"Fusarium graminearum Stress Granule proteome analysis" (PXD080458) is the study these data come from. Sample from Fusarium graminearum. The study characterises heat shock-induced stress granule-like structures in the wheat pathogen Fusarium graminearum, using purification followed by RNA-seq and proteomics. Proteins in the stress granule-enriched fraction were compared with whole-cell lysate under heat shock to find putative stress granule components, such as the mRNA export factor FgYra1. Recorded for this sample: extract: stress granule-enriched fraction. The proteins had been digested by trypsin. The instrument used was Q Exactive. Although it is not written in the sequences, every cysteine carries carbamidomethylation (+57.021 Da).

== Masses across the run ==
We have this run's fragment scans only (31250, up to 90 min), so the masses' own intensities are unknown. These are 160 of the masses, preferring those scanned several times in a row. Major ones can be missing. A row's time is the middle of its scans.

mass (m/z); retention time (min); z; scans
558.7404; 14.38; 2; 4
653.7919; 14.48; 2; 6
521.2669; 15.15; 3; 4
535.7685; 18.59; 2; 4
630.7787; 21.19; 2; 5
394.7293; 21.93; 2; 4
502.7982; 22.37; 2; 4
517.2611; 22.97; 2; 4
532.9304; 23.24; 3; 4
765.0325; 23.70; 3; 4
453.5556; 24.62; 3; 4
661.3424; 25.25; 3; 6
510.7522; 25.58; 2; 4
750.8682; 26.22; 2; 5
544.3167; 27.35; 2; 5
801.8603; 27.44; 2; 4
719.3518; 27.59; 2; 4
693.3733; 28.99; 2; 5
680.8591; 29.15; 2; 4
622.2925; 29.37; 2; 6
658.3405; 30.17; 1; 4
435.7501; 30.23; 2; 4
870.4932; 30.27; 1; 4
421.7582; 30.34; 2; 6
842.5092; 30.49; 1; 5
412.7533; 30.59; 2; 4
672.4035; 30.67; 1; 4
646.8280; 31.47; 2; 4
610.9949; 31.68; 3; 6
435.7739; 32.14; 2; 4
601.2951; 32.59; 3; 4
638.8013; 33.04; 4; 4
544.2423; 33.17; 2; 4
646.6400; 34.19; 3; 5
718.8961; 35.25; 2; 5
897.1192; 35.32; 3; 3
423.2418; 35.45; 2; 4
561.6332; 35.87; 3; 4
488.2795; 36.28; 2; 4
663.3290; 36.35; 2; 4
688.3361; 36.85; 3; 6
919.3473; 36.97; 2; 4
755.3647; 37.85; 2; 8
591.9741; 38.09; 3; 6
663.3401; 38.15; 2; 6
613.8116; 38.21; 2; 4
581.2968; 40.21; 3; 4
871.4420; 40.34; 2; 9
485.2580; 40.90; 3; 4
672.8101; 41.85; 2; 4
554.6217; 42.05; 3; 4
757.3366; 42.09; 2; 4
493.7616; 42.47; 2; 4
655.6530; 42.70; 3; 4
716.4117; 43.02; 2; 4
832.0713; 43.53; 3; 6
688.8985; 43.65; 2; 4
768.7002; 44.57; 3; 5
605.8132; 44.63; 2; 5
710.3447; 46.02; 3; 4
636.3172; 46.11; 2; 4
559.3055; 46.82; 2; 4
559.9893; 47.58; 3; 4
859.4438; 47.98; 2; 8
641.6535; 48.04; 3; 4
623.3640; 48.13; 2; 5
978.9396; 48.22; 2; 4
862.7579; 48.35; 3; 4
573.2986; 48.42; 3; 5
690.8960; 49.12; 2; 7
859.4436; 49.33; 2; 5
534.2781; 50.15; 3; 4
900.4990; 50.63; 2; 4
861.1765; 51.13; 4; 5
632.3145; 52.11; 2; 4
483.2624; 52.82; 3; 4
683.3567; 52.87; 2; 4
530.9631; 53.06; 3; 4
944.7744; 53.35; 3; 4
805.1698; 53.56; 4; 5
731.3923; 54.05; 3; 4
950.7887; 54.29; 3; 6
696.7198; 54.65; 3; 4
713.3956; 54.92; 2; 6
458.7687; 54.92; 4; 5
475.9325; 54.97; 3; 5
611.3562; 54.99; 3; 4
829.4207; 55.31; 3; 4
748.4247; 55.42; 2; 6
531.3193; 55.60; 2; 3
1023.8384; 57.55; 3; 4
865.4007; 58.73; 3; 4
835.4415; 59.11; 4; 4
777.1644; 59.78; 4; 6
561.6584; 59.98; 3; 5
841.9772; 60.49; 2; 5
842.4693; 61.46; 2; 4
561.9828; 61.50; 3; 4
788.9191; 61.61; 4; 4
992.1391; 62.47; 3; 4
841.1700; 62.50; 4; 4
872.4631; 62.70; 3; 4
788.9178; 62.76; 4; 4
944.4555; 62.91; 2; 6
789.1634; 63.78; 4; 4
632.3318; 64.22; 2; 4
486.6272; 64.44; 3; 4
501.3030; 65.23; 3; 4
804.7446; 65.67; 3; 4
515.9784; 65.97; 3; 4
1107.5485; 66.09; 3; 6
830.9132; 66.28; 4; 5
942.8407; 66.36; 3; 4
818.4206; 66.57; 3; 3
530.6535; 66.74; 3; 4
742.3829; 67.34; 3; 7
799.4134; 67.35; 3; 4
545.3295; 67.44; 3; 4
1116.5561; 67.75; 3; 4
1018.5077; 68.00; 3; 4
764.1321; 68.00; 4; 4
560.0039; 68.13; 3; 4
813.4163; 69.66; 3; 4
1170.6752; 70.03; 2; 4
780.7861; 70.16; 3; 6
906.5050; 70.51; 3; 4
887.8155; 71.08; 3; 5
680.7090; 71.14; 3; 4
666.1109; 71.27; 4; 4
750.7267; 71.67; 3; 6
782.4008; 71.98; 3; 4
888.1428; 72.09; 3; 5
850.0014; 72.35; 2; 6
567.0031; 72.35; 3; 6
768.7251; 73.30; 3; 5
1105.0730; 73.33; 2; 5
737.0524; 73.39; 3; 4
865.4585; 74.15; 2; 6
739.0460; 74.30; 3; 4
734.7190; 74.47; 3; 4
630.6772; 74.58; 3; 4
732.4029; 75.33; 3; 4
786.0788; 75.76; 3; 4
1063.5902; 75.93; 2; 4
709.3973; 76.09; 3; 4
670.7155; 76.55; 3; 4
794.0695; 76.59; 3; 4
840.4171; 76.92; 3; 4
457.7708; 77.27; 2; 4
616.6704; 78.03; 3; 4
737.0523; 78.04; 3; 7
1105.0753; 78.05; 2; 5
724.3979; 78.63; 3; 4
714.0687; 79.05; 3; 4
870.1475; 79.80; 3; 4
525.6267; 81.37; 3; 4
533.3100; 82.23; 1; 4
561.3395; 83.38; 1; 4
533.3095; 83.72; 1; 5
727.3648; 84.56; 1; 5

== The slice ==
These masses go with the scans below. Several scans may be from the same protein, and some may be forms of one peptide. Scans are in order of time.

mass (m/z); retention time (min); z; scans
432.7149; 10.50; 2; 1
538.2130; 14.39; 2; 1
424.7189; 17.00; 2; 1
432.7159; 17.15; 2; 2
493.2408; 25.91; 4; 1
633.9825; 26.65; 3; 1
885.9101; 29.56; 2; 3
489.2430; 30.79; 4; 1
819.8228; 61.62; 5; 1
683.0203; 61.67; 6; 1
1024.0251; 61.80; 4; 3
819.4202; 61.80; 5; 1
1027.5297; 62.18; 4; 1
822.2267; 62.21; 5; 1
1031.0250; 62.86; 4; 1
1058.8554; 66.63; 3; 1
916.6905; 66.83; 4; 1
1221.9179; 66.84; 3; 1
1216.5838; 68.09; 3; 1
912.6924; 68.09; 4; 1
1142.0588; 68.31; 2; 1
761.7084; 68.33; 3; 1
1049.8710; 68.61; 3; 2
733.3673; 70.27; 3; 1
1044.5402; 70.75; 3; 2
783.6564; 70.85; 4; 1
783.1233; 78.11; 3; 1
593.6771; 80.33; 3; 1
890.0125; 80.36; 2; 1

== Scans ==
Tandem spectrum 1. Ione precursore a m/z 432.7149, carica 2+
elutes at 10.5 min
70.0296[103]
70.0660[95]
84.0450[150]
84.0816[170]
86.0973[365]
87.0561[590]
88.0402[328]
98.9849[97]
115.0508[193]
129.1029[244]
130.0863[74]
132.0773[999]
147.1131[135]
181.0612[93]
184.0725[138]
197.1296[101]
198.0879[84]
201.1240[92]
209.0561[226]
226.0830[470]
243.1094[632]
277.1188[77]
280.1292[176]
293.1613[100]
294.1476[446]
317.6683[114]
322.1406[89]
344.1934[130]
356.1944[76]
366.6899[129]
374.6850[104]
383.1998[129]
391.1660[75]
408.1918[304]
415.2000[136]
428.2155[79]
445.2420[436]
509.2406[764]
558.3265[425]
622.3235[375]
ID: NQITNM(ox)K
Estimated confidence: very high
Alternatives: none close
Source protein: Uncharacterized protein (MDCFG202_LOCUS51025, A0A8H3JUD4, Gibberella zeae)
Peak labels:
  84.05 immonium Q-NH3
  84.08 immonium K-NH3
  86.10 immonium L/I
  87.06 a_1
  129.10 y_1-H2O
  130.09 y_1-NH3
  147.11 y_1
  226.08 b_2-NH3
  243.11 b_2
  277.12 y_2-NH3
  294.15 y_2
  344.19 y_3-CH4SO
  356.19 b_3
  366.69 y_6-H2O++
  391.17 y_3-NH3
  408.19 y_3
  445.24 y_4-CH4SO
  509.24 y_4
  558.33 y_5-CH4SO
  622.32 y_5

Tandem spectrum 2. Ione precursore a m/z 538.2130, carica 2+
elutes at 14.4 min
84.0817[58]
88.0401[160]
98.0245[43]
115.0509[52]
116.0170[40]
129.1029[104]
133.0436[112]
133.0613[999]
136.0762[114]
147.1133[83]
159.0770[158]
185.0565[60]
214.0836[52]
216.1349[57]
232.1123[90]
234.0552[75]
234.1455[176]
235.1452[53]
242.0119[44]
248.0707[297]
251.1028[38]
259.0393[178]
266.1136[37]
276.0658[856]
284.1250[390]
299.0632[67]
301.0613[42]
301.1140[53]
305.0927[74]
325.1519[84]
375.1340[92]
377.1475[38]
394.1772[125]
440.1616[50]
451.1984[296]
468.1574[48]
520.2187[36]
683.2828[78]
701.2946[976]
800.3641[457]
ID: DCVYSGCSK
Estimated confidence: very high
Alternatives: none close
Source protein: Uncharacterized protein (MDCFG202_LOCUS51025, A0A8H3JUD4, Gibberella zeae)
Peak labels:
  84.08 immonium K-NH3
  88.04 a_1
  129.10 y_1-H2O
  133.04 immonium C(cam)
  136.08 immonium Y
  147.11 y_1
  216.13 y_2-H2O
  234.15 y_2
  248.07 a_2
  251.10 int YS
  276.07 b_2
  305.09 int SGC
  375.13 b_3
  377.15 y_3-NH3
  394.18 y_3
  451.20 y_4
  468.16 int YSGC
  520.22 y_5-H2O
  683.28 y_6-H2O
  701.29 y_6
  800.36 y_7

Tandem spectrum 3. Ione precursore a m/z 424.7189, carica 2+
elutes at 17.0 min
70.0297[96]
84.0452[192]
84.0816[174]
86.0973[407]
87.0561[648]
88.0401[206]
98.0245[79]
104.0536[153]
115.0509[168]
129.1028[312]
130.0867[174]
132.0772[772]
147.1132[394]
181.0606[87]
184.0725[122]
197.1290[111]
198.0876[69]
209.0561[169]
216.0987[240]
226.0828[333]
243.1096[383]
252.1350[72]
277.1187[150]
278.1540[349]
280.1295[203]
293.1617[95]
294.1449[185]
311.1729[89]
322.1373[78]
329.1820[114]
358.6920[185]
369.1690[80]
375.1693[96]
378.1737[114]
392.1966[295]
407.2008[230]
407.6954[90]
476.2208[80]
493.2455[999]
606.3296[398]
Against scan 1, this peptide measures about 15.99 Da lighter. Recurring here: that scan's b_2 and y_1. Moved by the same mass: scan 1's y_2 to 278.15, y_3 to 392.20, y_4 to 493.25, y_5 to 606.33.
ID: NQITNMK
Estimated confidence: very high
Alternatives: none close
Source protein: Uncharacterized protein (MDCFG202_LOCUS51025, A0A8H3JUD4, Gibberella zeae)
Peak labels:
  84.05 immonium Q-NH3
  84.08 immonium K-NH3
  86.10 immonium L/I
  87.06 a_1
  104.05 immonium M
  129.10 y_1-H2O
  130.09 y_1-NH3
  147.11 y_1
  198.09 int TN-H2O
  216.10 int TN
  226.08 b_2-NH3
  243.11 b_2
  278.15 y_2
  311.17 int ITN-H2O
  329.18 int ITN
  358.69 y_6-H2O++
  375.17 y_3-NH3
  392.20 y_3
  476.22 y_4-NH3
  493.25 y_4
  606.33 y_5

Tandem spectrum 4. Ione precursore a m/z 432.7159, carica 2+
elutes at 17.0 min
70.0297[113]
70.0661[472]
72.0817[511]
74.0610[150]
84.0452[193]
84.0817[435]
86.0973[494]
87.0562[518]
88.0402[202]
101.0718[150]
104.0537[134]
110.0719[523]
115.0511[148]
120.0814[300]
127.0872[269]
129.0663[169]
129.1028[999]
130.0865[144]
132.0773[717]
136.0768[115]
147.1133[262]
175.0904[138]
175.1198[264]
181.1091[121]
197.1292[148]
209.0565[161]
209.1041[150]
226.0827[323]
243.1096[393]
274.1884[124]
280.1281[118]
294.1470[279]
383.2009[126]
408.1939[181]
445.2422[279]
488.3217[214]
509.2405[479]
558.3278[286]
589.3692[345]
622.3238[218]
Same precursor as scan 1, but 7 min later. The peaks in common include that scan's b_2, y_1, y_2, y_3, y_4 and y_5.
ID: NQITNM(ox)K
Estimated confidence: very high
Alternatives: none close
Source protein: Uncharacterized protein (MDCFG202_LOCUS51025, A0A8H3JUD4, Gibberella zeae)
Peak labels:
  74.06 immonium T
  84.05 immonium Q-NH3
  84.08 immonium K-NH3
  86.10 immonium L/I
  87.06 a_1
  101.07 immonium Q
  104.05 immonium M
  129.10 y_1-H2O
  130.09 y_1-NH3
  147.11 y_1
  226.08 b_2-NH3
  243.11 b_2
  294.15 y_2
  408.19 y_3
  445.24 y_4-CH4SO
  509.24 y_4
  558.33 y_5-CH4SO
  622.32 y_5

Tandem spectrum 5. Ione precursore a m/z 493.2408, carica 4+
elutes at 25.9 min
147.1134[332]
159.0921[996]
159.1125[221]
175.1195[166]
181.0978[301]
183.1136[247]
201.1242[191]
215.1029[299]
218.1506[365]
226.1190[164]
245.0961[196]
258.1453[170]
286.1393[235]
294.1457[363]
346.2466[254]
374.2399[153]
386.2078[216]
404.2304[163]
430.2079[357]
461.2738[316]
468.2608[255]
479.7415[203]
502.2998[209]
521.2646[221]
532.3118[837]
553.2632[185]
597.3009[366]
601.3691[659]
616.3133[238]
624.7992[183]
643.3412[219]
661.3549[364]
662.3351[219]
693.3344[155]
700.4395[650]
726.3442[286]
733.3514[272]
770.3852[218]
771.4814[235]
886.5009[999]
ID: M(ox)PSVGPGSHGVTWEADKAK
Estimated confidence: very high
Alternatives: none close
Source protein: Uncharacterized protein (MDCFG202_LOCUS51025, A0A8H3JUD4, Gibberella zeae)
Peak labels:
  147.11 y_1
  159.09 immonium W
  181.10 b_2-CH4SO
  201.12 y_2-NH3
  218.15 y_2
  245.10 b_2
  258.15 y_5-NH3++
  346.25 y_3
  386.21 int ADKA
  461.27 y_4
  532.31 y_5
  553.26 b_12-H2O++
  643.34 y_6-H2O
  661.35 y_6
  770.39 y_15++
Probably mixed in: VDAVVQNIK (2+, m/z 493.29): b_2 215.10, b_3 286.14, y_3 374.24, y_4 502.30, y_5 601.37, y_6 700.44, y_8 886.50

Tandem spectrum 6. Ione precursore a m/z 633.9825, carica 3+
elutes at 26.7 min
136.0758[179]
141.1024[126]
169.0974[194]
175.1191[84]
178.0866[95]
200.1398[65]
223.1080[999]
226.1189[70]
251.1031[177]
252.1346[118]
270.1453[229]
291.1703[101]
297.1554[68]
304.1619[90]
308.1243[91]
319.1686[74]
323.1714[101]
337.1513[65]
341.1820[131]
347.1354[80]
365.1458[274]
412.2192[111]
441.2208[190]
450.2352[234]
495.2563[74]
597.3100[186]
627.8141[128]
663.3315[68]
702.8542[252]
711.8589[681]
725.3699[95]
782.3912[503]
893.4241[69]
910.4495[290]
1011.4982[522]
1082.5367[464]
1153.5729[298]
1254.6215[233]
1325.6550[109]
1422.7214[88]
ID: SYGGIPATAATQGQGVHER
Estimated confidence: very high
Alternatives: none close
Source protein: Uncharacterized protein (MDCFG202_LOCUS51025, A0A8H3JUD4, Gibberella zeae)
Peak labels:
  136.08 immonium Y
  141.10 int PA-CO
  169.10 int PA
  175.12 y_1
  223.11 a_2
  251.10 b_2
  252.13 int PAT-H2O
  270.15 int PAT
  304.16 y_2
  308.12 b_3
  337.15 a_4
  341.18 int PATA
  347.14 b_4-H2O
  365.15 b_4
  412.22 int PATAA
  441.22 y_3
  597.31 y_5
  627.81 y_12++
  663.33 y_13++
  702.85 y_14-H2O++
  711.86 y_14++
  725.37 y_6
  782.39 y_7
  893.42 y_8-NH3
  910.45 y_8
  1011.50 y_9
  1082.54 y_10
  1153.57 y_11
  1254.62 y_12
  1325.66 y_13
  1422.72 y_14

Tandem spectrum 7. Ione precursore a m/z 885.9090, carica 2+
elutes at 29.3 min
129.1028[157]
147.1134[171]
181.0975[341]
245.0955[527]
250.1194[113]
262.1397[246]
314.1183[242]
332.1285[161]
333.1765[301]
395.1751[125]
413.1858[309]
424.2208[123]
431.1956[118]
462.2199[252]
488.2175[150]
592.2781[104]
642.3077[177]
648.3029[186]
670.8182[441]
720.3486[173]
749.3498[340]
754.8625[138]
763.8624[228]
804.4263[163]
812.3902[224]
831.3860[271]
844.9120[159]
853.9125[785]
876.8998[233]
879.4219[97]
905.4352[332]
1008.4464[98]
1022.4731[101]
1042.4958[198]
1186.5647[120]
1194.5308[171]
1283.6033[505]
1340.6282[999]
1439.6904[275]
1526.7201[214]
Against scan 5, this peptide measures about 199.13 Da lighter. Shared peaks include that scan's b_2 and y_1. Moved by the same mass, divided by the ion's charge: that scan's y_4 to 262.14 (y_2 here), y_5 to 333.18 (y_3 here), y_6 to 462.22 (y_4 here), y_15++ to 670.82 (y_13++ here).
ID: M(ox)PSVGPGSHGVTWEADK
Estimated confidence: very high
Alternatives: none close
Source protein: Uncharacterized protein (MDCFG202_LOCUS51025, A0A8H3JUD4, Gibberella zeae)
Peak labels:
  129.10 y_1-H2O
  147.11 y_1
  181.10 b_2-CH4SO
  245.10 b_2
  262.14 y_2
  314.12 b_3-H2O
  332.13 b_3
  333.18 y_3
  413.19 b_4-H2O
  424.22 b_5-CH4SO
  431.20 b_4
  462.22 y_4
  488.22 b_5
  642.31 y_12++
  648.30 y_5
  670.82 y_13++
  720.35 y_14++
  749.35 y_6
  754.86 y_15-H2O++
  763.86 y_15++
  812.39 y_16++
  831.39 y_7-NH3
  853.91 precursor-CH4SO++
  876.90 precursor-H2O++
  905.44 y_8
  1022.47 b_11
  1042.50 y_9
  1283.60 y_12
  1340.63 y_13
  1439.69 y_14
  1526.72 y_15

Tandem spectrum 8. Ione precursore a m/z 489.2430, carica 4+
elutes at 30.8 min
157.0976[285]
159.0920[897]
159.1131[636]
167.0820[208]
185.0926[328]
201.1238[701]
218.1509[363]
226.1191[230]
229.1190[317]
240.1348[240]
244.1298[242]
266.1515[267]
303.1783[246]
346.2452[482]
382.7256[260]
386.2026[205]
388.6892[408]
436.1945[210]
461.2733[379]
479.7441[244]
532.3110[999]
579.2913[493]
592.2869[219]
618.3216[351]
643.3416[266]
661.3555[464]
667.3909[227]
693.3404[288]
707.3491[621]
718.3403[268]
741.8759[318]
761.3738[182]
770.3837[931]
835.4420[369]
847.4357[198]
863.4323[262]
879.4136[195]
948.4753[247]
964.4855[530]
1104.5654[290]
Relative to scan 5, the neutral mass is about 15.99 Da lighter. Shared peaks include that scan's y_2, y_3, y_4, y_5, y_6 and y_15++.
ID: MPSVGPGSHGVTWEADKAK
Estimated confidence: very high
Alternatives: none close
Source protein: Uncharacterized protein (MDCFG202_LOCUS51025, A0A8H3JUD4, Gibberella zeae)
Peak labels:
  157.10 int VG
  159.09 immonium W
  167.08 int PS-H2O
  185.09 int PS
  201.12 y_2-NH3
  218.15 y_2
  244.13 int DK
  346.25 y_3
  386.20 int ADKA
  436.19 int PGSHG
  461.27 y_4
  532.31 y_5
  643.34 y_6-H2O
  661.36 y_6
  693.34 y_13++
  741.88 y_14++
  761.37 y_15-H2O++
  770.38 y_15++
  847.44 y_7
  863.43 y_17++
  948.48 y_8
  1104.57 y_10

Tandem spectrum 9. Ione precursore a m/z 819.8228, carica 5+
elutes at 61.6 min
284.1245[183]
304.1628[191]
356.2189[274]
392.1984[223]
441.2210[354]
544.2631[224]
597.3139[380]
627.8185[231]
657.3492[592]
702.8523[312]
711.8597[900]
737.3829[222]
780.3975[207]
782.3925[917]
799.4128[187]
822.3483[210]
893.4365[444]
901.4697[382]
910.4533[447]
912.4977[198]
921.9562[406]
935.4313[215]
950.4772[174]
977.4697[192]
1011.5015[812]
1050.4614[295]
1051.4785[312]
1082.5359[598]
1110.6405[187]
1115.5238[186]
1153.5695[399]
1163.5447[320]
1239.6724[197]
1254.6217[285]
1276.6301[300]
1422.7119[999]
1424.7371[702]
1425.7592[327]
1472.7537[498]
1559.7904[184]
ID: IIETAEPFFAQGQEVVLIAHSYGGIPATAATQGQGVHER selected as M+2
Estimated confidence: high
Alternatives: none close
Source protein: Uncharacterized protein (MDCFG202_LOCUS51025, A0A8H3JUD4, Gibberella zeae)
Peak labels:
  304.16 y_2
  356.22 b_3
  392.20 int PFF
  441.22 y_3
  597.31 y_5
  627.82 y_12++
  657.35 b_6
  702.85 y_14-H2O++
  711.86 y_14++
  782.39 y_7
  901.47 b_8
  910.45 y_8
  950.48 y_19++
  1011.50 y_9
  1082.54 y_10
  1153.57 y_11
  1254.62 y_12
  1422.71 y_14

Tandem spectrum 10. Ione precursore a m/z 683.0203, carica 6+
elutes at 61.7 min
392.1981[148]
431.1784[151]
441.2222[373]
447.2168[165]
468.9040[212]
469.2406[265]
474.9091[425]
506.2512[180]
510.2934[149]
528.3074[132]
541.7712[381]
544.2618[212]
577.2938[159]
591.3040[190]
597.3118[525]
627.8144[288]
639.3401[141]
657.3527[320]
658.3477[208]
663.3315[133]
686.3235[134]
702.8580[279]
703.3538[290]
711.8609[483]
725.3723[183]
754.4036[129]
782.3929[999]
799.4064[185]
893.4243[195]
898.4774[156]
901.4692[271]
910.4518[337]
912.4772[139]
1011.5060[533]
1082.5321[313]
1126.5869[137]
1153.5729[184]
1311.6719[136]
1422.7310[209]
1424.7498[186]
Relative to scan 6, this peptide measures about 2193.15 Da heavier. Shared peaks include scan 6's y_8, y_9, y_10, y_11, y_12++, y_13++, y_14 and y_14++.
ID: IIETAEPFFAQGQEVVLIAHSYGGIPATAATQGQGVHER
Estimated confidence: high
Alternatives: none close
Source protein: Uncharacterized protein (MDCFG202_LOCUS51025, A0A8H3JUD4, Gibberella zeae)
Peak labels:
  392.20 int PFF
  431.18 int ETAE
  441.22 y_3
  447.22 y_8-NH3++
  474.91 y_14+++
  506.25 y_9++
  510.29 b_5-H2O
  528.31 b_5
  541.77 y_10++
  577.29 y_11++
  597.31 y_5
  627.81 y_12++
  639.34 b_6-H2O
  657.35 b_6
  663.33 y_13++
  702.86 y_14-H2O++
  703.35 y_21+++
  711.86 y_14++
  725.37 y_6
  754.40 b_7
  782.39 y_7
  893.42 y_8-NH3
  901.47 b_8
  910.45 y_8
  1011.51 y_9
  1082.53 y_10
  1153.57 y_11
  1422.73 y_14

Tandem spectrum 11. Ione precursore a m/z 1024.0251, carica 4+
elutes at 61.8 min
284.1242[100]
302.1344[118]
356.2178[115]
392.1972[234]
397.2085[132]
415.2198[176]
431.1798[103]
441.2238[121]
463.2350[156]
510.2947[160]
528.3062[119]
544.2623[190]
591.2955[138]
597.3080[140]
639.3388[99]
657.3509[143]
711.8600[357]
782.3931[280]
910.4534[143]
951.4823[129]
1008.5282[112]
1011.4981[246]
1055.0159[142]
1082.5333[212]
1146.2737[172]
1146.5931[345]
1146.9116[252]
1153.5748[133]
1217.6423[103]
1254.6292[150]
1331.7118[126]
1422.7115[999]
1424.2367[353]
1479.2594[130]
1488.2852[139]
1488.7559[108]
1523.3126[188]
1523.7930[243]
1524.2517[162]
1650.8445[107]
Same neutral mass as scan 10, in a different charge state and at about the same time. Recurring here: that scan's y_5, y_7, y_8, y_9, y_10, y_11, y_14 and y_14++.
ID: IIETAEPFFAQGQEVVLIAHSYGGIPATAATQGQGVHER
Estimated confidence: high
Alternatives: none close
Source protein: Uncharacterized protein (MDCFG202_LOCUS51025, A0A8H3JUD4, Gibberella zeae)
Peak labels:
  284.12 int ETA-H2O
  302.13 int ETA
  356.22 b_3
  392.20 int PFF
  415.22 int IETA
  431.18 int ETAE
  441.22 y_3
  463.24 int PFFA
  510.29 b_5-H2O
  528.31 b_5
  591.30 int PFFAQ
  597.31 y_5
  639.34 b_6-H2O
  657.35 b_6
  711.86 y_14++
  782.39 y_7
  910.45 y_8
  1011.50 y_9
  1082.53 y_10
  1146.27 y_33+++
  1153.57 y_11
  1254.63 y_12
  1422.71 y_14
  1479.26 y_29-NH3++

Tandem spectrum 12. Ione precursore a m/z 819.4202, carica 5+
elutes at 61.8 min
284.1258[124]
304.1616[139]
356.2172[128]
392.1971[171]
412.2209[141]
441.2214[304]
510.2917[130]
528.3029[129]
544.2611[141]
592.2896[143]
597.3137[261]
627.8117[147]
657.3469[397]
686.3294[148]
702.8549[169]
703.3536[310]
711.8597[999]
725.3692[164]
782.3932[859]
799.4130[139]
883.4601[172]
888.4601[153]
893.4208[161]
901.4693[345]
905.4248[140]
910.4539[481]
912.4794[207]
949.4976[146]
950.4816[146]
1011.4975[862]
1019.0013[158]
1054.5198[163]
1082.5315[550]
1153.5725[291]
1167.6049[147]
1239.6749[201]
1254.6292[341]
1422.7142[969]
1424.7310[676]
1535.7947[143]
Same neutral mass as scan 11, in a different charge state and at about the same time. Recurring here: scan 11's y_7, y_8, y_9, y_10, y_11, y_12, y_14 and y_14++.
ID: IIETAEPFFAQGQEVVLIAHSYGGIPATAATQGQGVHER
Estimated confidence: very high
Alternatives: none close
Source protein: Uncharacterized protein (MDCFG202_LOCUS51025, A0A8H3JUD4, Gibberella zeae)
Peak labels:
  304.16 y_2
  356.22 b_3
  392.20 int PFF
  412.22 int PATAA
  441.22 y_3
  510.29 b_5-H2O
  528.30 b_5
  597.31 y_5
  627.81 y_12++
  657.35 b_6
  702.85 y_14-H2O++
  703.35 y_21+++
  711.86 y_14++
  725.37 y_6
  782.39 y_7
  883.46 b_8-H2O
  893.42 y_8-NH3
  901.47 b_8
  910.45 y_8
  949.50 y_28+++
  950.48 y_19++
  1011.50 y_9
  1019.00 y_20++
  1054.52 y_21++
  1082.53 y_10
  1153.57 y_11
  1167.60 y_23++
  1254.63 y_12
  1422.71 y_14
  1535.79 y_15

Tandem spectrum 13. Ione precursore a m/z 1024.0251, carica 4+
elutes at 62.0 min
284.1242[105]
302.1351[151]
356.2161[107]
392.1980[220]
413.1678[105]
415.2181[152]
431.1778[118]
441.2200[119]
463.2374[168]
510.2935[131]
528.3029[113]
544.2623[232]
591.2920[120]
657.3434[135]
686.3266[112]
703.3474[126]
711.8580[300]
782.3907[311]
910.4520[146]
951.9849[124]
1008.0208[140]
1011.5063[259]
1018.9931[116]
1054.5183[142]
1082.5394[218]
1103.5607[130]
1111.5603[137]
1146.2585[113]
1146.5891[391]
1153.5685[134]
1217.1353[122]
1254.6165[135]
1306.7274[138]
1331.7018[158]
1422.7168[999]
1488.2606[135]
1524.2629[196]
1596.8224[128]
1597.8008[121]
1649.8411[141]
The same precursor as scan 11 and at about the same time. The peaks in common include scan 11's y_8, y_9, y_10, y_11, y_12, y_14, y_14++ and y_33+++.
ID: IIETAEPFFAQGQEVVLIAHSYGGIPATAATQGQGVHER
Estimated confidence: high
Alternatives: none close
Source protein: Uncharacterized protein (MDCFG202_LOCUS51025, A0A8H3JUD4, Gibberella zeae)
Peak labels:
  284.12 int ETA-H2O
  302.14 int ETA
  356.22 b_3
  392.20 int PFF
  415.22 int IETA
  431.18 int ETAE
  441.22 y_3
  463.24 int PFFA
  510.29 b_5-H2O
  528.30 b_5
  591.29 int PFFAQ
  657.34 b_6
  703.35 y_21+++
  711.86 y_14++
  782.39 y_7
  910.45 y_8
  1011.51 y_9
  1018.99 y_20++
  1054.52 y_21++
  1082.54 y_10
  1146.26 y_33+++
  1146.59 y_33+++ 13C
  1153.57 y_11
  1217.14 y_24++
  1254.62 y_12
  1422.72 y_14
  1596.82 y_31++
  1649.84 y_17

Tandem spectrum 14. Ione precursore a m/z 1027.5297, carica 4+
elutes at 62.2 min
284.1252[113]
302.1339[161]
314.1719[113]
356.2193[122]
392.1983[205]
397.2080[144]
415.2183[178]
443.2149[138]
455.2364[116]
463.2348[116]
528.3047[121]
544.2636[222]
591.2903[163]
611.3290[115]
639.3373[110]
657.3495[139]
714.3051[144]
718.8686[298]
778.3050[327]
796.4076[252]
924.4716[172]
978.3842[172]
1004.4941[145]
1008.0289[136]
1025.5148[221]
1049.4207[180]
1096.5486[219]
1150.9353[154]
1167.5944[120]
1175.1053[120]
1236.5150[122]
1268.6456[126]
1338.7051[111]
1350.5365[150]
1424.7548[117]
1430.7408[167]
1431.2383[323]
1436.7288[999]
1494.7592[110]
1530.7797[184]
ID: IIETAEPFFAQGQEVVLIAHSYGGIPATAATQGQGVHE(me)R
Estimated confidence: low
Alternatives: none close
Source protein: Uncharacterized protein (MDCFG202_LOCUS51025, A0A8H3JUD4, Gibberella zeae), if the peptide is right
Peak labels:
  284.13 int ETA-H2O
  302.13 int ETA
  356.22 b_3
  392.20 int PFF
  415.22 int IETA
  455.24 y_3
  463.23 int PFFA
  528.30 b_5
  591.29 int PFFAQ
  611.33 y_5
  639.34 b_6-H2O
  657.35 b_6
  718.87 y_14++
  796.41 y_7
  924.47 y_8
  1025.51 y_9
  1096.55 y_10
  1150.94 y_33+++
  1167.59 y_11
  1268.65 y_12
  1430.74 y_28++
  1431.24 y_28++ 13C
  1436.73 y_14
  1494.76 y_29++

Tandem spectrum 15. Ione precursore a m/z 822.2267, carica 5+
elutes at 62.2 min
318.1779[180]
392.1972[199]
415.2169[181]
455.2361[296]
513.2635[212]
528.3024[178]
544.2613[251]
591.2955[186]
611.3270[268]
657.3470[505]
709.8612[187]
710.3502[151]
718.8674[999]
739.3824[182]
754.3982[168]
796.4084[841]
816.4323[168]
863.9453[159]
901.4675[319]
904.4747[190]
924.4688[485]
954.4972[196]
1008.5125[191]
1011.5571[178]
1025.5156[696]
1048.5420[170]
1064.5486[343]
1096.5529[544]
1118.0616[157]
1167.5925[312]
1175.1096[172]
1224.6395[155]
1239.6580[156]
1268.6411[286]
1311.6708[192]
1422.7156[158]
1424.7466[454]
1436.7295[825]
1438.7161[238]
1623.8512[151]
Relative to scan 10, the neutral mass is about 14.02 Da heavier. Shared peaks include that scan's b_5, b_6, b_7 and b_8. Shifted by that mass: scan 10's y_3 to 455.24, y_5 to 611.33, y_6 to 739.38, y_7 to 796.41, y_8 to 924.47.
ID: IIETAEPFFAQGQEVVLIAHSYGGIPATAATQGQGVHE(me)R
Estimated confidence: high
Alternatives: none close
Source protein: Uncharacterized protein (MDCFG202_LOCUS51025, A0A8H3JUD4, Gibberella zeae)
Peak labels:
  318.18 y_2
  392.20 int PFF
  415.22 int IETA
  455.24 y_3
  513.26 y_9++
  528.30 b_5
  591.30 int PFFAQ
  611.33 y_5
  657.35 b_6
  709.86 y_14-H2O++
  710.35 y_14-NH3++
  718.87 y_14++
  739.38 y_6
  754.40 b_7
  796.41 y_7
  816.43 y_24+++
  901.47 b_8
  924.47 y_8
  1025.52 y_9
  1048.54 b_9
  1096.55 y_10
  1118.06 y_22++
  1167.59 y_11
  1268.64 y_12
  1311.67 b_38+++
  1436.73 y_14

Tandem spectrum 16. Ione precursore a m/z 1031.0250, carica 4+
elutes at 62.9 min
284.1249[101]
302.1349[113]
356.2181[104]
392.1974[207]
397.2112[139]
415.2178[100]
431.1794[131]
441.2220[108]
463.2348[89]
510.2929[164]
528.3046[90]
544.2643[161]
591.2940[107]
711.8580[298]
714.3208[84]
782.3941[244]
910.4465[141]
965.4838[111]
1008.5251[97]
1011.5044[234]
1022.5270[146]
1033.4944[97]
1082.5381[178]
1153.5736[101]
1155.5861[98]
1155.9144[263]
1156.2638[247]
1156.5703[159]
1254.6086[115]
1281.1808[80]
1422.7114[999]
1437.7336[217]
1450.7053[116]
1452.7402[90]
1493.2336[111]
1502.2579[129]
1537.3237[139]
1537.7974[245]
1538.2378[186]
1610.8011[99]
ID: IIETAEPFFAQGQEVVLIAHS(fo)YGGIPATAATQGQGVHER
Estimated confidence: very low
Alternatives: none close
Source protein: Uncharacterized protein (MDCFG202_LOCUS51025, A0A8H3JUD4, Gibberella zeae), if the peptide is right
Peak labels:
  284.12 int ETA-H2O
  302.13 int ETA
  356.22 b_3
  392.20 int PFF
  415.22 int IETA
  431.18 int ETAE
  441.22 y_3
  463.23 int PFFA
  510.29 b_5-H2O
  528.30 b_5
  591.29 int PFFAQ
  711.86 y_14++
  782.39 y_7
  910.45 y_8
  1011.50 y_9
  1082.54 y_10
  1153.57 y_11
  1155.59 y_33+++
  1155.91 y_33+++ 13C
  1254.61 y_12
  1422.71 y_14
  1437.73 y_28++
  1493.23 y_29-NH3++
  1610.80 y_31++

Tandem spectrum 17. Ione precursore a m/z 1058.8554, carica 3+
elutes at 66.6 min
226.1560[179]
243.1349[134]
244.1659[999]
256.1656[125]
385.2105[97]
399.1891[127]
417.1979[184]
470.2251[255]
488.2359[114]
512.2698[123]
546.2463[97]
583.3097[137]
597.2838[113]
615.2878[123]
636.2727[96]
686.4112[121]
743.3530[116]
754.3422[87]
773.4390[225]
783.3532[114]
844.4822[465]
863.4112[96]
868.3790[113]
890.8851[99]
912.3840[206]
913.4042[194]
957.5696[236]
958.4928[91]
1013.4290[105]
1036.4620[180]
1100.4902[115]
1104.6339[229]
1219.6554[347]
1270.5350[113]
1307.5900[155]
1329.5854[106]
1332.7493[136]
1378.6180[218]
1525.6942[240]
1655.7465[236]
ID: AALEETQPHSQDAFETSLDFIASDITIPK
Estimated confidence: very high
Alternatives: none close
Source protein: Uncharacterized protein (MDCFG202_LOCUS51025, A0A8H3JUD4, Gibberella zeae)
Peak labels:
  226.16 y_2-H2O
  243.13 int LE
  244.17 y_2
  256.17 b_3
  385.21 b_4
  417.20 int TSLD
  597.28 b_6-H2O
  615.29 b_6
  636.27 int PHSQDA
  686.41 y_6
  743.35 b_7
  754.34 b_14-H2O++
  773.44 y_7
  844.48 y_8
  913.40 b_17-NH3++
  957.57 y_9
  1100.49 b_20-H2O++
  1104.63 y_10
  1219.66 y_11
  1307.59 b_12
  1332.75 y_12
  1378.62 b_13
  1525.69 b_14

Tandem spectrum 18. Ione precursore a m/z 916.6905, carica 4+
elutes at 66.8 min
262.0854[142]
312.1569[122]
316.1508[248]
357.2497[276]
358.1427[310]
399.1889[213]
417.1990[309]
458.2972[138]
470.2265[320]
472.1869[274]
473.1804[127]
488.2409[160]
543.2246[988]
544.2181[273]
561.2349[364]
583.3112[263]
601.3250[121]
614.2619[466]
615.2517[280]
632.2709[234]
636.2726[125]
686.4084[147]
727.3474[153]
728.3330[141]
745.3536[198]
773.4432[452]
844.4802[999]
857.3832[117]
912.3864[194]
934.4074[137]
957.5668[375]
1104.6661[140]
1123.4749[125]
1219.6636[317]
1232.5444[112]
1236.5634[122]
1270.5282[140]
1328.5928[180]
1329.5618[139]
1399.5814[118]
Against scan 17, the neutral mass is about 489.19 Da heavier. The peaks in common include that scan's y_6, y_7, y_8, y_9 and y_11. Moved by the same mass: that scan's b_3 to 745.35 (b_7 here), b_7 to 1232.54 (b_11 here).
ID: EVM(ox)NAALEETQPHSQDAFETSLDFIASDITIPK
Estimated confidence: high
Alternatives: none close
Source protein: Uncharacterized protein (MDCFG202_LOCUS51025, A0A8H3JUD4, Gibberella zeae)
Peak labels:
  262.09 int M(ox)N
  312.16 b_3-CH4SO
  316.15 int SLD
  357.25 y_3
  358.14 b_3-H2O
  417.20 int TSLD
  458.30 y_4
  472.19 b_4-H2O
  543.22 b_5-H2O
  561.23 b_5
  601.33 y_11-H2O++
  614.26 b_6-H2O
  615.25 b_6-NH3
  632.27 b_6
  636.27 int PHSQDA
  686.41 y_6
  727.35 b_7-H2O
  728.33 b_7-NH3
  745.35 b_7
  773.44 y_7
  844.48 y_8
  934.41 b_17++
  957.57 y_9
  1219.66 y_11
  1232.54 b_11

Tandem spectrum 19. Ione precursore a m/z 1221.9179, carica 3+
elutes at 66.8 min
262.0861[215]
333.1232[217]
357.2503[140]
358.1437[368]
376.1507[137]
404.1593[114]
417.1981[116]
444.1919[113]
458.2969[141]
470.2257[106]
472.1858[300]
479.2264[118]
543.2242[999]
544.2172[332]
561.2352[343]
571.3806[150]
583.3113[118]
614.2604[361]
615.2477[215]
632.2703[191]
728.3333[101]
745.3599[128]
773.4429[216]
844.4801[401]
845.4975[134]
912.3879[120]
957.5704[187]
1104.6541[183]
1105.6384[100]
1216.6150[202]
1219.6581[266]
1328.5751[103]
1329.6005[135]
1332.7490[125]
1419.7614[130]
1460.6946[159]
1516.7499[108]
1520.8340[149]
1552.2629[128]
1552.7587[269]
The same neutral mass as scan 18, at another charge and at about the same time. Shared peaks include that scan's b_6, b_7, y_3, y_4, y_7, y_8, y_9 and y_11.
ID: EVM(ox)NAALEETQPHSQDAFETSLDFIASDITIPK
Estimated confidence: very high
Alternatives: none close
Source protein: Uncharacterized protein (MDCFG202_LOCUS51025, A0A8H3JUD4, Gibberella zeae)
Peak labels:
  262.09 int M(ox)N
  333.12 int M(ox)NA
  357.25 y_3
  358.14 b_3-H2O
  376.15 b_3
  404.16 int M(ox)NAA
  417.20 int TSLD
  458.30 y_4
  472.19 b_4-H2O
  543.22 b_5-H2O
  544.22 b_5-NH3
  561.24 b_5
  571.38 y_5
  614.26 b_6-H2O
  615.25 b_6-NH3
  632.27 b_6
  728.33 b_7-NH3
  745.36 b_7
  773.44 y_7
  844.48 y_8
  957.57 y_9
  1216.62 y_22++
  1219.66 y_11
  1329.60 b_12
  1332.75 y_12
  1419.76 y_13
  1516.75 y_27++
  1520.83 y_14
  1552.26 y_28++
  1552.76 y_28++ 13C

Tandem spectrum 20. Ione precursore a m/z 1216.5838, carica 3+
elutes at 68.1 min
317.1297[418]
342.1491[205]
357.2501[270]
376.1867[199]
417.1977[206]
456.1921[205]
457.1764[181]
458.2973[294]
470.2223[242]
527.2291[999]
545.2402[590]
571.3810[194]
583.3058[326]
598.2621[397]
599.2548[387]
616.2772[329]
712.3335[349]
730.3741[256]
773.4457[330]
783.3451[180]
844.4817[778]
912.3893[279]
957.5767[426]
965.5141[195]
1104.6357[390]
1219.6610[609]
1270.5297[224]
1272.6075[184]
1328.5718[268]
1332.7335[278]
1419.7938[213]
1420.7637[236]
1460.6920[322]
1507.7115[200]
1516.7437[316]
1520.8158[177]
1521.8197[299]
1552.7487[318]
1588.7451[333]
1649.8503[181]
Against scan 19, the neutral mass is about 16.00 Da lighter. Recurring here: scan 19's y_5, y_7, y_8, y_9, y_11, y_12, y_14 and y_27++. Shifted by that mass: scan 19's b_5 to 545.24, b_6 to 616.28.
ID: EVMNAALEETQPHSQDAFETSLDFIASDITIPK
Estimated confidence: high
Alternatives: none close
Source protein: Uncharacterized protein (MDCFG202_LOCUS51025, A0A8H3JUD4, Gibberella zeae)
Peak labels:
  317.13 int MNA
  342.15 b_3-H2O
  357.25 y_3
  376.19 int LDF
  417.20 int TSLD
  456.19 b_4-H2O
  457.18 b_4-NH3
  458.30 y_4
  527.23 b_5-H2O
  545.24 b_5
  571.38 y_5
  598.26 b_6-H2O
  599.25 b_6-NH3
  616.28 b_6
  712.33 b_7-NH3
  773.45 y_7
  844.48 y_8
  957.58 y_9
  1104.64 y_10
  1219.66 y_11
  1332.73 y_12
  1419.79 y_13
  1507.71 y_27-H2O++
  1516.74 y_27++
  1520.82 y_14
  1521.82 y_14 13C
  1649.85 y_15

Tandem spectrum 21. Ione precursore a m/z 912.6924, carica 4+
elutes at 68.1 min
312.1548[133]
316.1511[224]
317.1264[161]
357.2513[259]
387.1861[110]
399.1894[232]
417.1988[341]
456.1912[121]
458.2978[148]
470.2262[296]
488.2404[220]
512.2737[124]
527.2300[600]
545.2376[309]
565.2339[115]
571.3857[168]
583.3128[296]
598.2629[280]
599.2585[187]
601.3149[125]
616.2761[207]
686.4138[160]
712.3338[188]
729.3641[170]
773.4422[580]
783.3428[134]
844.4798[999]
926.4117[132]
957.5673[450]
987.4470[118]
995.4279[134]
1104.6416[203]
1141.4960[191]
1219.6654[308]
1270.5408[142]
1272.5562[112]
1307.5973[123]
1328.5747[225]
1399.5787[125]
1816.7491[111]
Same neutral mass as scan 20, in a different charge state and at about the same time. The peaks in common include that scan's y_3, y_4, y_5, y_7, y_8, y_9, y_10 and y_11.
ID: EVMNAALEETQPHSQDAFETSLDFIASDITIPK
Estimated confidence: high
Alternatives: none close
Source protein: Uncharacterized protein (MDCFG202_LOCUS51025, A0A8H3JUD4, Gibberella zeae)
Peak labels:
  316.15 int SLD
  317.13 int MNA
  357.25 y_3
  387.19 int IASD
  417.20 int TSLD
  456.19 b_4-H2O
  458.30 y_4
  527.23 b_5-H2O
  545.24 b_5
  565.23 int PHSQD
  571.39 y_5
  598.26 b_6-H2O
  599.26 b_6-NH3
  616.28 b_6
  686.41 y_6
  712.33 b_7-NH3
  729.36 b_7
  773.44 y_7
  844.48 y_8
  926.41 b_17++
  957.57 y_9
  987.45 b_9
  1104.64 y_10
  1219.67 y_11
  1272.56 b_23++

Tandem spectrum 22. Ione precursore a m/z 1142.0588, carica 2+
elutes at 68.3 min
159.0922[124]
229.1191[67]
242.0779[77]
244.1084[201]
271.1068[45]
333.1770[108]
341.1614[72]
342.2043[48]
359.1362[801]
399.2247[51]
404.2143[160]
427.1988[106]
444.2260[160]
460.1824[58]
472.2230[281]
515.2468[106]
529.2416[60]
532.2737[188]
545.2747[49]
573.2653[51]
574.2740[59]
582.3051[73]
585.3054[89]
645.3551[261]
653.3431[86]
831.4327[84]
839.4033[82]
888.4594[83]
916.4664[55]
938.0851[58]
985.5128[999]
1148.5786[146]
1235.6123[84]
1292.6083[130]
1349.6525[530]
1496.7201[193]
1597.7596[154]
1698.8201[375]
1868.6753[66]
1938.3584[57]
ID: GWDLITTFGGSYPGWLQAGEK
Estimated confidence: very high
Alternatives: none close
Source protein: Uncharacterized protein (MDCFG202_LOCUS51025, A0A8H3JUD4, Gibberella zeae)
Peak labels:
  159.09 immonium W
  229.12 int DL
  244.11 b_2
  333.18 y_3
  341.16 int PGW
  342.20 int DLI
  359.14 b_3
  404.21 y_4
  444.23 a_4
  472.22 b_4
  515.25 y_5-NH3
  532.27 y_5
  582.31 int PGWLQ
  585.31 b_5
  645.36 y_6
  653.34 int PGWLQA
  831.43 y_7
  888.46 y_8
  916.47 b_8-H2O
  985.51 y_9
  1148.58 y_10
  1235.61 y_11
  1349.65 y_13
  1496.72 y_14
  1597.76 y_15
  1698.82 y_16

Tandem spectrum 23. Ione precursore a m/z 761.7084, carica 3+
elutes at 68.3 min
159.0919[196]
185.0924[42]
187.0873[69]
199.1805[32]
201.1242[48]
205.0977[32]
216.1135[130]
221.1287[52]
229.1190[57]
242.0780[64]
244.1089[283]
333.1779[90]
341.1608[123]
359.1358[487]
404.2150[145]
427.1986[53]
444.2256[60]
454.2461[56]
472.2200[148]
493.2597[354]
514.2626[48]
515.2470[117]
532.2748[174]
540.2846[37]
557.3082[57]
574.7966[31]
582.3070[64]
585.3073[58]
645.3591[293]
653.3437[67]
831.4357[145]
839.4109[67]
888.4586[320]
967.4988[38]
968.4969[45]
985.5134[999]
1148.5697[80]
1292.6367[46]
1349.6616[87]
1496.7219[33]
The same neutral mass as scan 22, at another charge and at about the same time. The peaks in common include scan 22's y_5, y_6, y_7, y_8, y_9, y_10, y_13 and y_14.
ID: GWDLITTFGGSYPGWLQAGEK
Estimated confidence: very high
Alternatives: none close
Source protein: Uncharacterized protein (MDCFG202_LOCUS51025, A0A8H3JUD4, Gibberella zeae)
Peak labels:
  159.09 immonium W
  201.12 int DL-CO
  205.10 int FG
  216.11 a_2
  229.12 int DL
  244.11 b_2
  333.18 y_3
  341.16 int PGW
  359.14 b_3
  404.22 y_4
  444.23 a_4
  454.25 int PGWL
  472.22 b_4
  493.26 y_9++
  514.26 y_5-H2O
  515.25 y_5-NH3
  532.27 y_5
  557.31 a_5
  574.80 y_10++
  582.31 int PGWLQ
  585.31 b_5
  645.36 y_6
  653.34 int PGWLQA
  831.44 y_7
  888.46 y_8
  967.50 y_9-H2O
  968.50 y_9-H2O 13C
  985.51 y_9
  1148.57 y_10
  1292.64 y_12
  1349.66 y_13
  1496.72 y_14

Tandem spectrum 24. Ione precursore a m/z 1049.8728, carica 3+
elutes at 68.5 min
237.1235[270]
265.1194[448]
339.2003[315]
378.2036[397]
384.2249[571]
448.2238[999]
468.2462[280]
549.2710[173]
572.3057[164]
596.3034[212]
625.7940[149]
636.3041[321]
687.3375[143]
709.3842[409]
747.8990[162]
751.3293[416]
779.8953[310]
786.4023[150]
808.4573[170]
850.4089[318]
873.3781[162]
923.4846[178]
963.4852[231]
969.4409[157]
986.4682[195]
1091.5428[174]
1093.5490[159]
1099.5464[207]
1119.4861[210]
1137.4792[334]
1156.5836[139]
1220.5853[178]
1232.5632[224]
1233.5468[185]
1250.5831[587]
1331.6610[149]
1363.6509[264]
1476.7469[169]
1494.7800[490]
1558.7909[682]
ID: TYIICENDQLLLLPLQEQLVDSTPGM(ox)K
Estimated confidence: very high
Alternatives: none close
Source protein: Uncharacterized protein (MDCFG202_LOCUS51025, A0A8H3JUD4, Gibberella zeae)
Peak labels:
  237.12 a_2
  265.12 b_2
  378.20 b_3
  384.22 y_4-CH4SO
  448.22 y_4
  468.25 int PLQE
  549.27 y_5
  572.31 y_6-CH4SO
  596.30 int PLQEQ
  636.30 y_6
  687.34 y_7-CH4SO
  747.90 y_14-CH4SO++
  751.33 y_7
  779.90 y_14++
  786.40 y_8-CH4SO
  963.49 y_9
  1091.54 y_10
  1119.49 b_9-H2O
  1156.58 y_11-CH4SO
  1220.59 y_11
  1232.56 b_10-H2O
  1233.55 b_10-NH3
  1250.58 b_10
  1363.65 b_11
  1476.75 b_12
  1494.78 y_14-CH4SO
  1558.79 y_14

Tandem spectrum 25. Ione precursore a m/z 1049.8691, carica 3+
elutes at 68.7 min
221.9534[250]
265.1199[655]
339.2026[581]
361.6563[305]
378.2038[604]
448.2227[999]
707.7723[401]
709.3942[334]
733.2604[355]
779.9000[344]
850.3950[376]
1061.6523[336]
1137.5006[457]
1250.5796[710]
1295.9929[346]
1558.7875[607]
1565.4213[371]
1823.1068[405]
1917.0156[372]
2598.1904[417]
The same precursor as scan 24 and at about the same time. Recurring here: that scan's b_2, b_3, b_10, y_4, y_14 and y_14++.
ID: TYIICENDQLLLLPLQEQLVDSTPGM(ox)K
Estimated confidence: high
Alternatives: none close
Source protein: Uncharacterized protein (MDCFG202_LOCUS51025, A0A8H3JUD4, Gibberella zeae)
Peak labels:
  265.12 b_2
  339.20 int PLQ
  378.20 b_3
  448.22 y_4
  709.39 int PLQEQL
  779.90 y_14++
  850.40 y_8
  1137.50 b_9
  1250.58 b_10
  1558.79 y_14

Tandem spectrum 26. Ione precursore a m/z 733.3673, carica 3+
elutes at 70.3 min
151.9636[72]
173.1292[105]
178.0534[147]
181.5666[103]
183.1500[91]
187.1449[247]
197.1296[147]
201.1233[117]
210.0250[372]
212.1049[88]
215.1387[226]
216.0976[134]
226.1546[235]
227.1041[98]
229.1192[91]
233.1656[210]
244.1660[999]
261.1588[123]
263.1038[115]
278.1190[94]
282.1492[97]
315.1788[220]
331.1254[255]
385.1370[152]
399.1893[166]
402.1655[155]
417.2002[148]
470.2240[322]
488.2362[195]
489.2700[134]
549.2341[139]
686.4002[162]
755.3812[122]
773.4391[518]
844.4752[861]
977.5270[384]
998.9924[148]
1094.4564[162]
Compared with scan 17, the neutral mass is about 976.46 Da lighter. Shared peaks include scan 17's y_2, y_6, y_7 and y_8. Shifted by that mass: scan 17's b_12 to 331.13 (b_3 here), b_14 to 549.23 (b_5 here).
ID: SQDAFETSLDFIASDITIPK
Estimated confidence: high
Alternatives: none close
Source protein: Uncharacterized protein (MDCFG202_LOCUS51025, A0A8H3JUD4, Gibberella zeae)
Peak labels:
  173.13 int SL-CO
  187.14 int IT-CO
  197.13 int IT-H2O
  201.12 int SL
  215.14 int IT
  216.10 b_2
  226.15 y_2-H2O
  229.12 int LD
  233.17 int FI-CO
  244.17 y_2
  261.16 int FI
  263.10 int DF
  331.13 b_3
  385.14 b_4-NH3
  402.17 b_4
  417.20 int TSLD
  489.27 int LDFI
  549.23 b_5
  686.40 y_6
  773.44 y_7
  844.48 y_8
  1094.46 b_10

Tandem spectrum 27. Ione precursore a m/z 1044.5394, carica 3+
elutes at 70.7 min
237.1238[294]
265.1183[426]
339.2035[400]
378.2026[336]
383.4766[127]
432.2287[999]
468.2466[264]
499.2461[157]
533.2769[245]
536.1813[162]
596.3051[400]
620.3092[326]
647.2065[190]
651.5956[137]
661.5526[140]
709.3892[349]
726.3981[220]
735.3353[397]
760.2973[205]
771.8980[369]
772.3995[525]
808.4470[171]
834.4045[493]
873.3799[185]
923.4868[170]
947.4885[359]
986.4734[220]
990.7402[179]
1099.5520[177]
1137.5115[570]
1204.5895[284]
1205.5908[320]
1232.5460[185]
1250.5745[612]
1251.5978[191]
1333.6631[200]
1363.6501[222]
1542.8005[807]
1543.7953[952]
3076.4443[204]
Compared with scan 25, this peptide measures about 15.99 Da lighter. Recurring here: scan 25's b_2, b_3 and b_10. Shifted by that mass, divided by the ion's charge: scan 25's y_4 to 432.23, y_8 to 834.40, y_14++ to 771.90.
ID: TYIICENDQLLLLPLQEQLVDSTPGMK
Estimated confidence: high
Alternatives: none close
Source protein: Uncharacterized protein (MDCFG202_LOCUS51025, A0A8H3JUD4, Gibberella zeae)
Peak labels:
  237.12 a_2
  265.12 b_2
  339.20 int PLQ
  378.20 b_3
  432.23 y_4
  468.25 int PLQE
  533.28 y_5
  596.31 int PLQEQ
  620.31 y_6
  709.39 int PLQEQL
  735.34 y_7
  771.90 y_14++
  772.40 y_14++ 13C
  834.40 y_8
  947.49 y_9
  1204.59 y_11
  1205.59 y_11 13C
  1250.57 b_10
  1363.65 b_11

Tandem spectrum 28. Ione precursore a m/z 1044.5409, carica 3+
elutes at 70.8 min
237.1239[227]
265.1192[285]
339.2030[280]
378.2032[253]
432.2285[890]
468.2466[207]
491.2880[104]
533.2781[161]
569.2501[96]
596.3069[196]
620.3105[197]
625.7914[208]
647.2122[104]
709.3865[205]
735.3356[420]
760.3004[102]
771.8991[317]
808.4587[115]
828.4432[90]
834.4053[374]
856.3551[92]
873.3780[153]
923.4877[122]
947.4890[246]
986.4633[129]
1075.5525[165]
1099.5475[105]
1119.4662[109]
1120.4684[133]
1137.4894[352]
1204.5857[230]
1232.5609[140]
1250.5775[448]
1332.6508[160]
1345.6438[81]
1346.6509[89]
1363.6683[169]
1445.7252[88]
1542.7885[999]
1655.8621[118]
The same precursor as scan 27 and at about the same time. Shared peaks include scan 27's y_4, y_5, y_6, y_7, y_8, y_9, y_11 and y_14++.
ID: TYIICENDQLLLLPLQEQLVDSTPGMK
Estimated confidence: very high
Alternatives: none close
Source protein: Uncharacterized protein (MDCFG202_LOCUS51025, A0A8H3JUD4, Gibberella zeae)
Peak labels:
  237.12 a_2
  265.12 b_2
  339.20 int PLQ
  378.20 b_3
  432.23 y_4
  468.25 int PLQE
  491.29 b_4
  533.28 y_5
  596.31 int PLQEQ
  620.31 y_6
  709.39 int PLQEQL
  735.34 y_7
  771.90 y_14++
  828.44 y_15++
  834.41 y_8
  947.49 y_9
  1075.55 y_10
  1120.47 b_9-NH3
  1137.49 b_9
  1204.59 y_11
  1232.56 b_10-H2O
  1250.58 b_10
  1332.65 y_12
  1345.64 b_11-H2O
  1346.65 b_11-H2O 13C
  1363.67 b_11
  1445.73 y_13
  1542.79 y_14
  1655.86 y_15

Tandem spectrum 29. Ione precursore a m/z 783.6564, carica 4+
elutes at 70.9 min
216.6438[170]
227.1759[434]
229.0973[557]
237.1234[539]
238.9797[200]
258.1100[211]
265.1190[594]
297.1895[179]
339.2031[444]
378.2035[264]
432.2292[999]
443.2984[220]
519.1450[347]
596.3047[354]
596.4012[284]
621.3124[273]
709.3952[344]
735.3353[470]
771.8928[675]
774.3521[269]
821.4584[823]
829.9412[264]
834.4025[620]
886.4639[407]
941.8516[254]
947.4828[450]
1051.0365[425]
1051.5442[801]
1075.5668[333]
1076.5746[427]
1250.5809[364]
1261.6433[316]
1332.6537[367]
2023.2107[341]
Same neutral mass as scan 27, in a different charge state and at about the same time. The peaks in common include scan 27's b_2, b_3, b_10, y_4, y_7, y_8, y_9 and y_14++.
ID: TYIICENDQLLLLPLQEQLVDSTPGMK
Estimated confidence: high
Alternatives: none close
Source protein: Uncharacterized protein (MDCFG202_LOCUS51025, A0A8H3JUD4, Gibberella zeae)
Peak labels:
  237.12 a_2
  265.12 b_2
  339.20 int PLQ
  378.20 b_3
  432.23 y_4
  596.30 int PLQEQ
  735.34 y_7
  771.89 y_14++
  834.40 y_8
  947.48 y_9
  1250.58 b_10
  1332.65 y_12

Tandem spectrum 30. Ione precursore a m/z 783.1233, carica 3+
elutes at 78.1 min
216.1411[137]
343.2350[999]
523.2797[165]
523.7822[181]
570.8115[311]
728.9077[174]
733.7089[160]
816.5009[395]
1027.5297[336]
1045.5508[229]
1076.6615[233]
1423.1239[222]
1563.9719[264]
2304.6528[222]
ID: AQAGLKGGFQSIIFLAAFAIPVK
Estimated confidence: low
Alternatives: none close
Source protein: Uncharacterized protein (MDCFG202_LOCUS51025, A0A8H3JUD4, Gibberella zeae), if the peptide is right
Peak labels:
  343.24 y_3
  523.28 b_11++
  523.78 b_11++ 13C
  570.81 b_12-H2O++
  816.50 y_8
  1027.53 b_11-H2O
  1045.55 b_11
  1076.66 y_10

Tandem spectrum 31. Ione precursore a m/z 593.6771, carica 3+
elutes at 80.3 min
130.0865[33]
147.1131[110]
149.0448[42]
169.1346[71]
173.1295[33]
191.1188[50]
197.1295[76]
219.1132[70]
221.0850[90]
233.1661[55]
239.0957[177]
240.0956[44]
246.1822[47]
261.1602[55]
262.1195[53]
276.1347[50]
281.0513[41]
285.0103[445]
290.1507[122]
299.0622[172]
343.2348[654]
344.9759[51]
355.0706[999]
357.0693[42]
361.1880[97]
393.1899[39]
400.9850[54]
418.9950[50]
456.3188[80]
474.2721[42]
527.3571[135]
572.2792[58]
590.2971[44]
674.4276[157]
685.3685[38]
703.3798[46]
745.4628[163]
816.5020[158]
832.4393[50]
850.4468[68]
ID: GGFQSIIFLAAFAIPVK
Estimated confidence: very high
Alternatives: none close
Source protein: Uncharacterized protein (MDCFG202_LOCUS51025, A0A8H3JUD4, Gibberella zeae)
Peak labels:
  130.09 y_1-NH3
  147.11 y_1
  246.18 y_2
  262.12 b_3
  290.15 int AAF
  343.23 y_3
  361.19 int AAFA
  456.32 y_4
  527.36 y_5
  572.28 b_6-H2O
  590.30 b_6
  674.43 y_6
  685.37 b_7-H2O
  703.38 b_7
  745.46 y_7
  816.50 y_8
  832.44 b_8-H2O
  850.45 b_8

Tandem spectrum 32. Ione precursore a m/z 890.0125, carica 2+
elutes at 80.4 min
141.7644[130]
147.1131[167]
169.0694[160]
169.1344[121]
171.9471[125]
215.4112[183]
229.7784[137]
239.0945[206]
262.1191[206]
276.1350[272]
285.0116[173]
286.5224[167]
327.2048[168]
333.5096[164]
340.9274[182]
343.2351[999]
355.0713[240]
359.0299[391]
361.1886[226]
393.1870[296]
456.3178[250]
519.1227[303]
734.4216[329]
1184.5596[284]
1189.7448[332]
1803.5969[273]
Same neutral mass as scan 31, in a different charge state and at about the same time. Shared peaks include that scan's b_3, y_1, y_3 and y_4.
ID: GGFQSIIFLAAFAIPVK
Estimated confidence: high
Alternatives: none close
Source protein: Uncharacterized protein (MDCFG202_LOCUS51025, A0A8H3JUD4, Gibberella zeae)
Peak labels:
  147.11 y_1
  262.12 b_3
  343.24 y_3
  361.19 int AAFA
  456.32 y_4
  1189.74 y_11

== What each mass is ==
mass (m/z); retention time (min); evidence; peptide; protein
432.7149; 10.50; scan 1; NQITNM(ox)K; Uncharacterized protein (A0A8H3JUD4)
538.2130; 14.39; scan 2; DCVYSGCSK; Uncharacterized protein (A0A8H3JUD4)
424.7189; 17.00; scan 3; NQITNMK; Uncharacterized protein (A0A8H3JUD4)
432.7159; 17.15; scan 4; NQITNM(ox)K; Uncharacterized protein (A0A8H3JUD4)
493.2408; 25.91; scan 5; M(ox)PSVGPGSHGVTWEADKAK; Uncharacterized protein (A0A8H3JUD4)
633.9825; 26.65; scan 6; SYGGIPATAATQGQGVHER; Uncharacterized protein (A0A8H3JUD4)
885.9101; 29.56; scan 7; M(ox)PSVGPGSHGVTWEADK; Uncharacterized protein (A0A8H3JUD4)
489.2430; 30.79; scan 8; MPSVGPGSHGVTWEADKAK; Uncharacterized protein (A0A8H3JUD4)
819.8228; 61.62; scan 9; IIETAEPFFAQGQEVVLIAHSYGGIPATAATQGQGVHER selected as M+2; Uncharacterized protein (A0A8H3JUD4)
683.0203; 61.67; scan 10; IIETAEPFFAQGQEVVLIAHSYGGIPATAATQGQGVHER; Uncharacterized protein (A0A8H3JUD4)
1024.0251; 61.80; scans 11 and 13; IIETAEPFFAQGQEVVLIAHSYGGIPATAATQGQGVHER; Uncharacterized protein (A0A8H3JUD4)
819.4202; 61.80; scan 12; IIETAEPFFAQGQEVVLIAHSYGGIPATAATQGQGVHER; Uncharacterized protein (A0A8H3JUD4)
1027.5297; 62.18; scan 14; IIETAEPFFAQGQEVVLIAHSYGGIPATAATQGQGVHE(me)R (only a guess); Uncharacterized protein (A0A8H3JUD4), if the peptide is right
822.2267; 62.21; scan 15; IIETAEPFFAQGQEVVLIAHSYGGIPATAATQGQGVHE(me)R; Uncharacterized protein (A0A8H3JUD4)
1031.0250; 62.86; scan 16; IIETAEPFFAQGQEVVLIAHS(fo)YGGIPATAATQGQGVHER (only a guess); Uncharacterized protein (A0A8H3JUD4), if the peptide is right
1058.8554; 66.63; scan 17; AALEETQPHSQDAFETSLDFIASDITIPK; Uncharacterized protein (A0A8H3JUD4)
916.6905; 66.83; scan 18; EVM(ox)NAALEETQPHSQDAFETSLDFIASDITIPK; Uncharacterized protein (A0A8H3JUD4)
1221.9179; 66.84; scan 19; EVM(ox)NAALEETQPHSQDAFETSLDFIASDITIPK; Uncharacterized protein (A0A8H3JUD4)
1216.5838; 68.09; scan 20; EVMNAALEETQPHSQDAFETSLDFIASDITIPK; Uncharacterized protein (A0A8H3JUD4)
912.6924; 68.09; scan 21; EVMNAALEETQPHSQDAFETSLDFIASDITIPK; Uncharacterized protein (A0A8H3JUD4)
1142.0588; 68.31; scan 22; GWDLITTFGGSYPGWLQAGEK; Uncharacterized protein (A0A8H3JUD4)
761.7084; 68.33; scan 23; GWDLITTFGGSYPGWLQAGEK; Uncharacterized protein (A0A8H3JUD4)
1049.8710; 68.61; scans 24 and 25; TYIICENDQLLLLPLQEQLVDSTPGM(ox)K; Uncharacterized protein (A0A8H3JUD4)
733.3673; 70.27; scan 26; SQDAFETSLDFIASDITIPK; Uncharacterized protein (A0A8H3JUD4)
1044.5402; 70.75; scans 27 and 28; TYIICENDQLLLLPLQEQLVDSTPGMK; Uncharacterized protein (A0A8H3JUD4)
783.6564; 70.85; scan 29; TYIICENDQLLLLPLQEQLVDSTPGMK; Uncharacterized protein (A0A8H3JUD4)
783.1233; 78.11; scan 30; AQAGLKGGFQSIIFLAAFAIPVK (uncertain); Uncharacterized protein (A0A8H3JUD4), if the peptide is right
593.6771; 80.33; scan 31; GGFQSIIFLAAFAIPVK; Uncharacterized protein (A0A8H3JUD4)
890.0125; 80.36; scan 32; GGFQSIIFLAAFAIPVK; Uncharacterized protein (A0A8H3JUD4)

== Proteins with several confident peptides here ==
- Scans 1, 2, 3, 4, 5, 6, 7, 8, 9, 10, 11, 12, 13, 15, 17, 18, 19, 20, 21, 22, 23, 24, 25, 26, 27, 28, 29, 31 and 32: 12 peptides of Uncharacterized protein (MDCFG202_LOCUS51025, A0A8H3JUD4, Gibberella zeae). These scans cover residues 39-96, 103-140, 144-150 and 156-224 of its 252 residues. Scans 14, 16 and 30 may belong here too.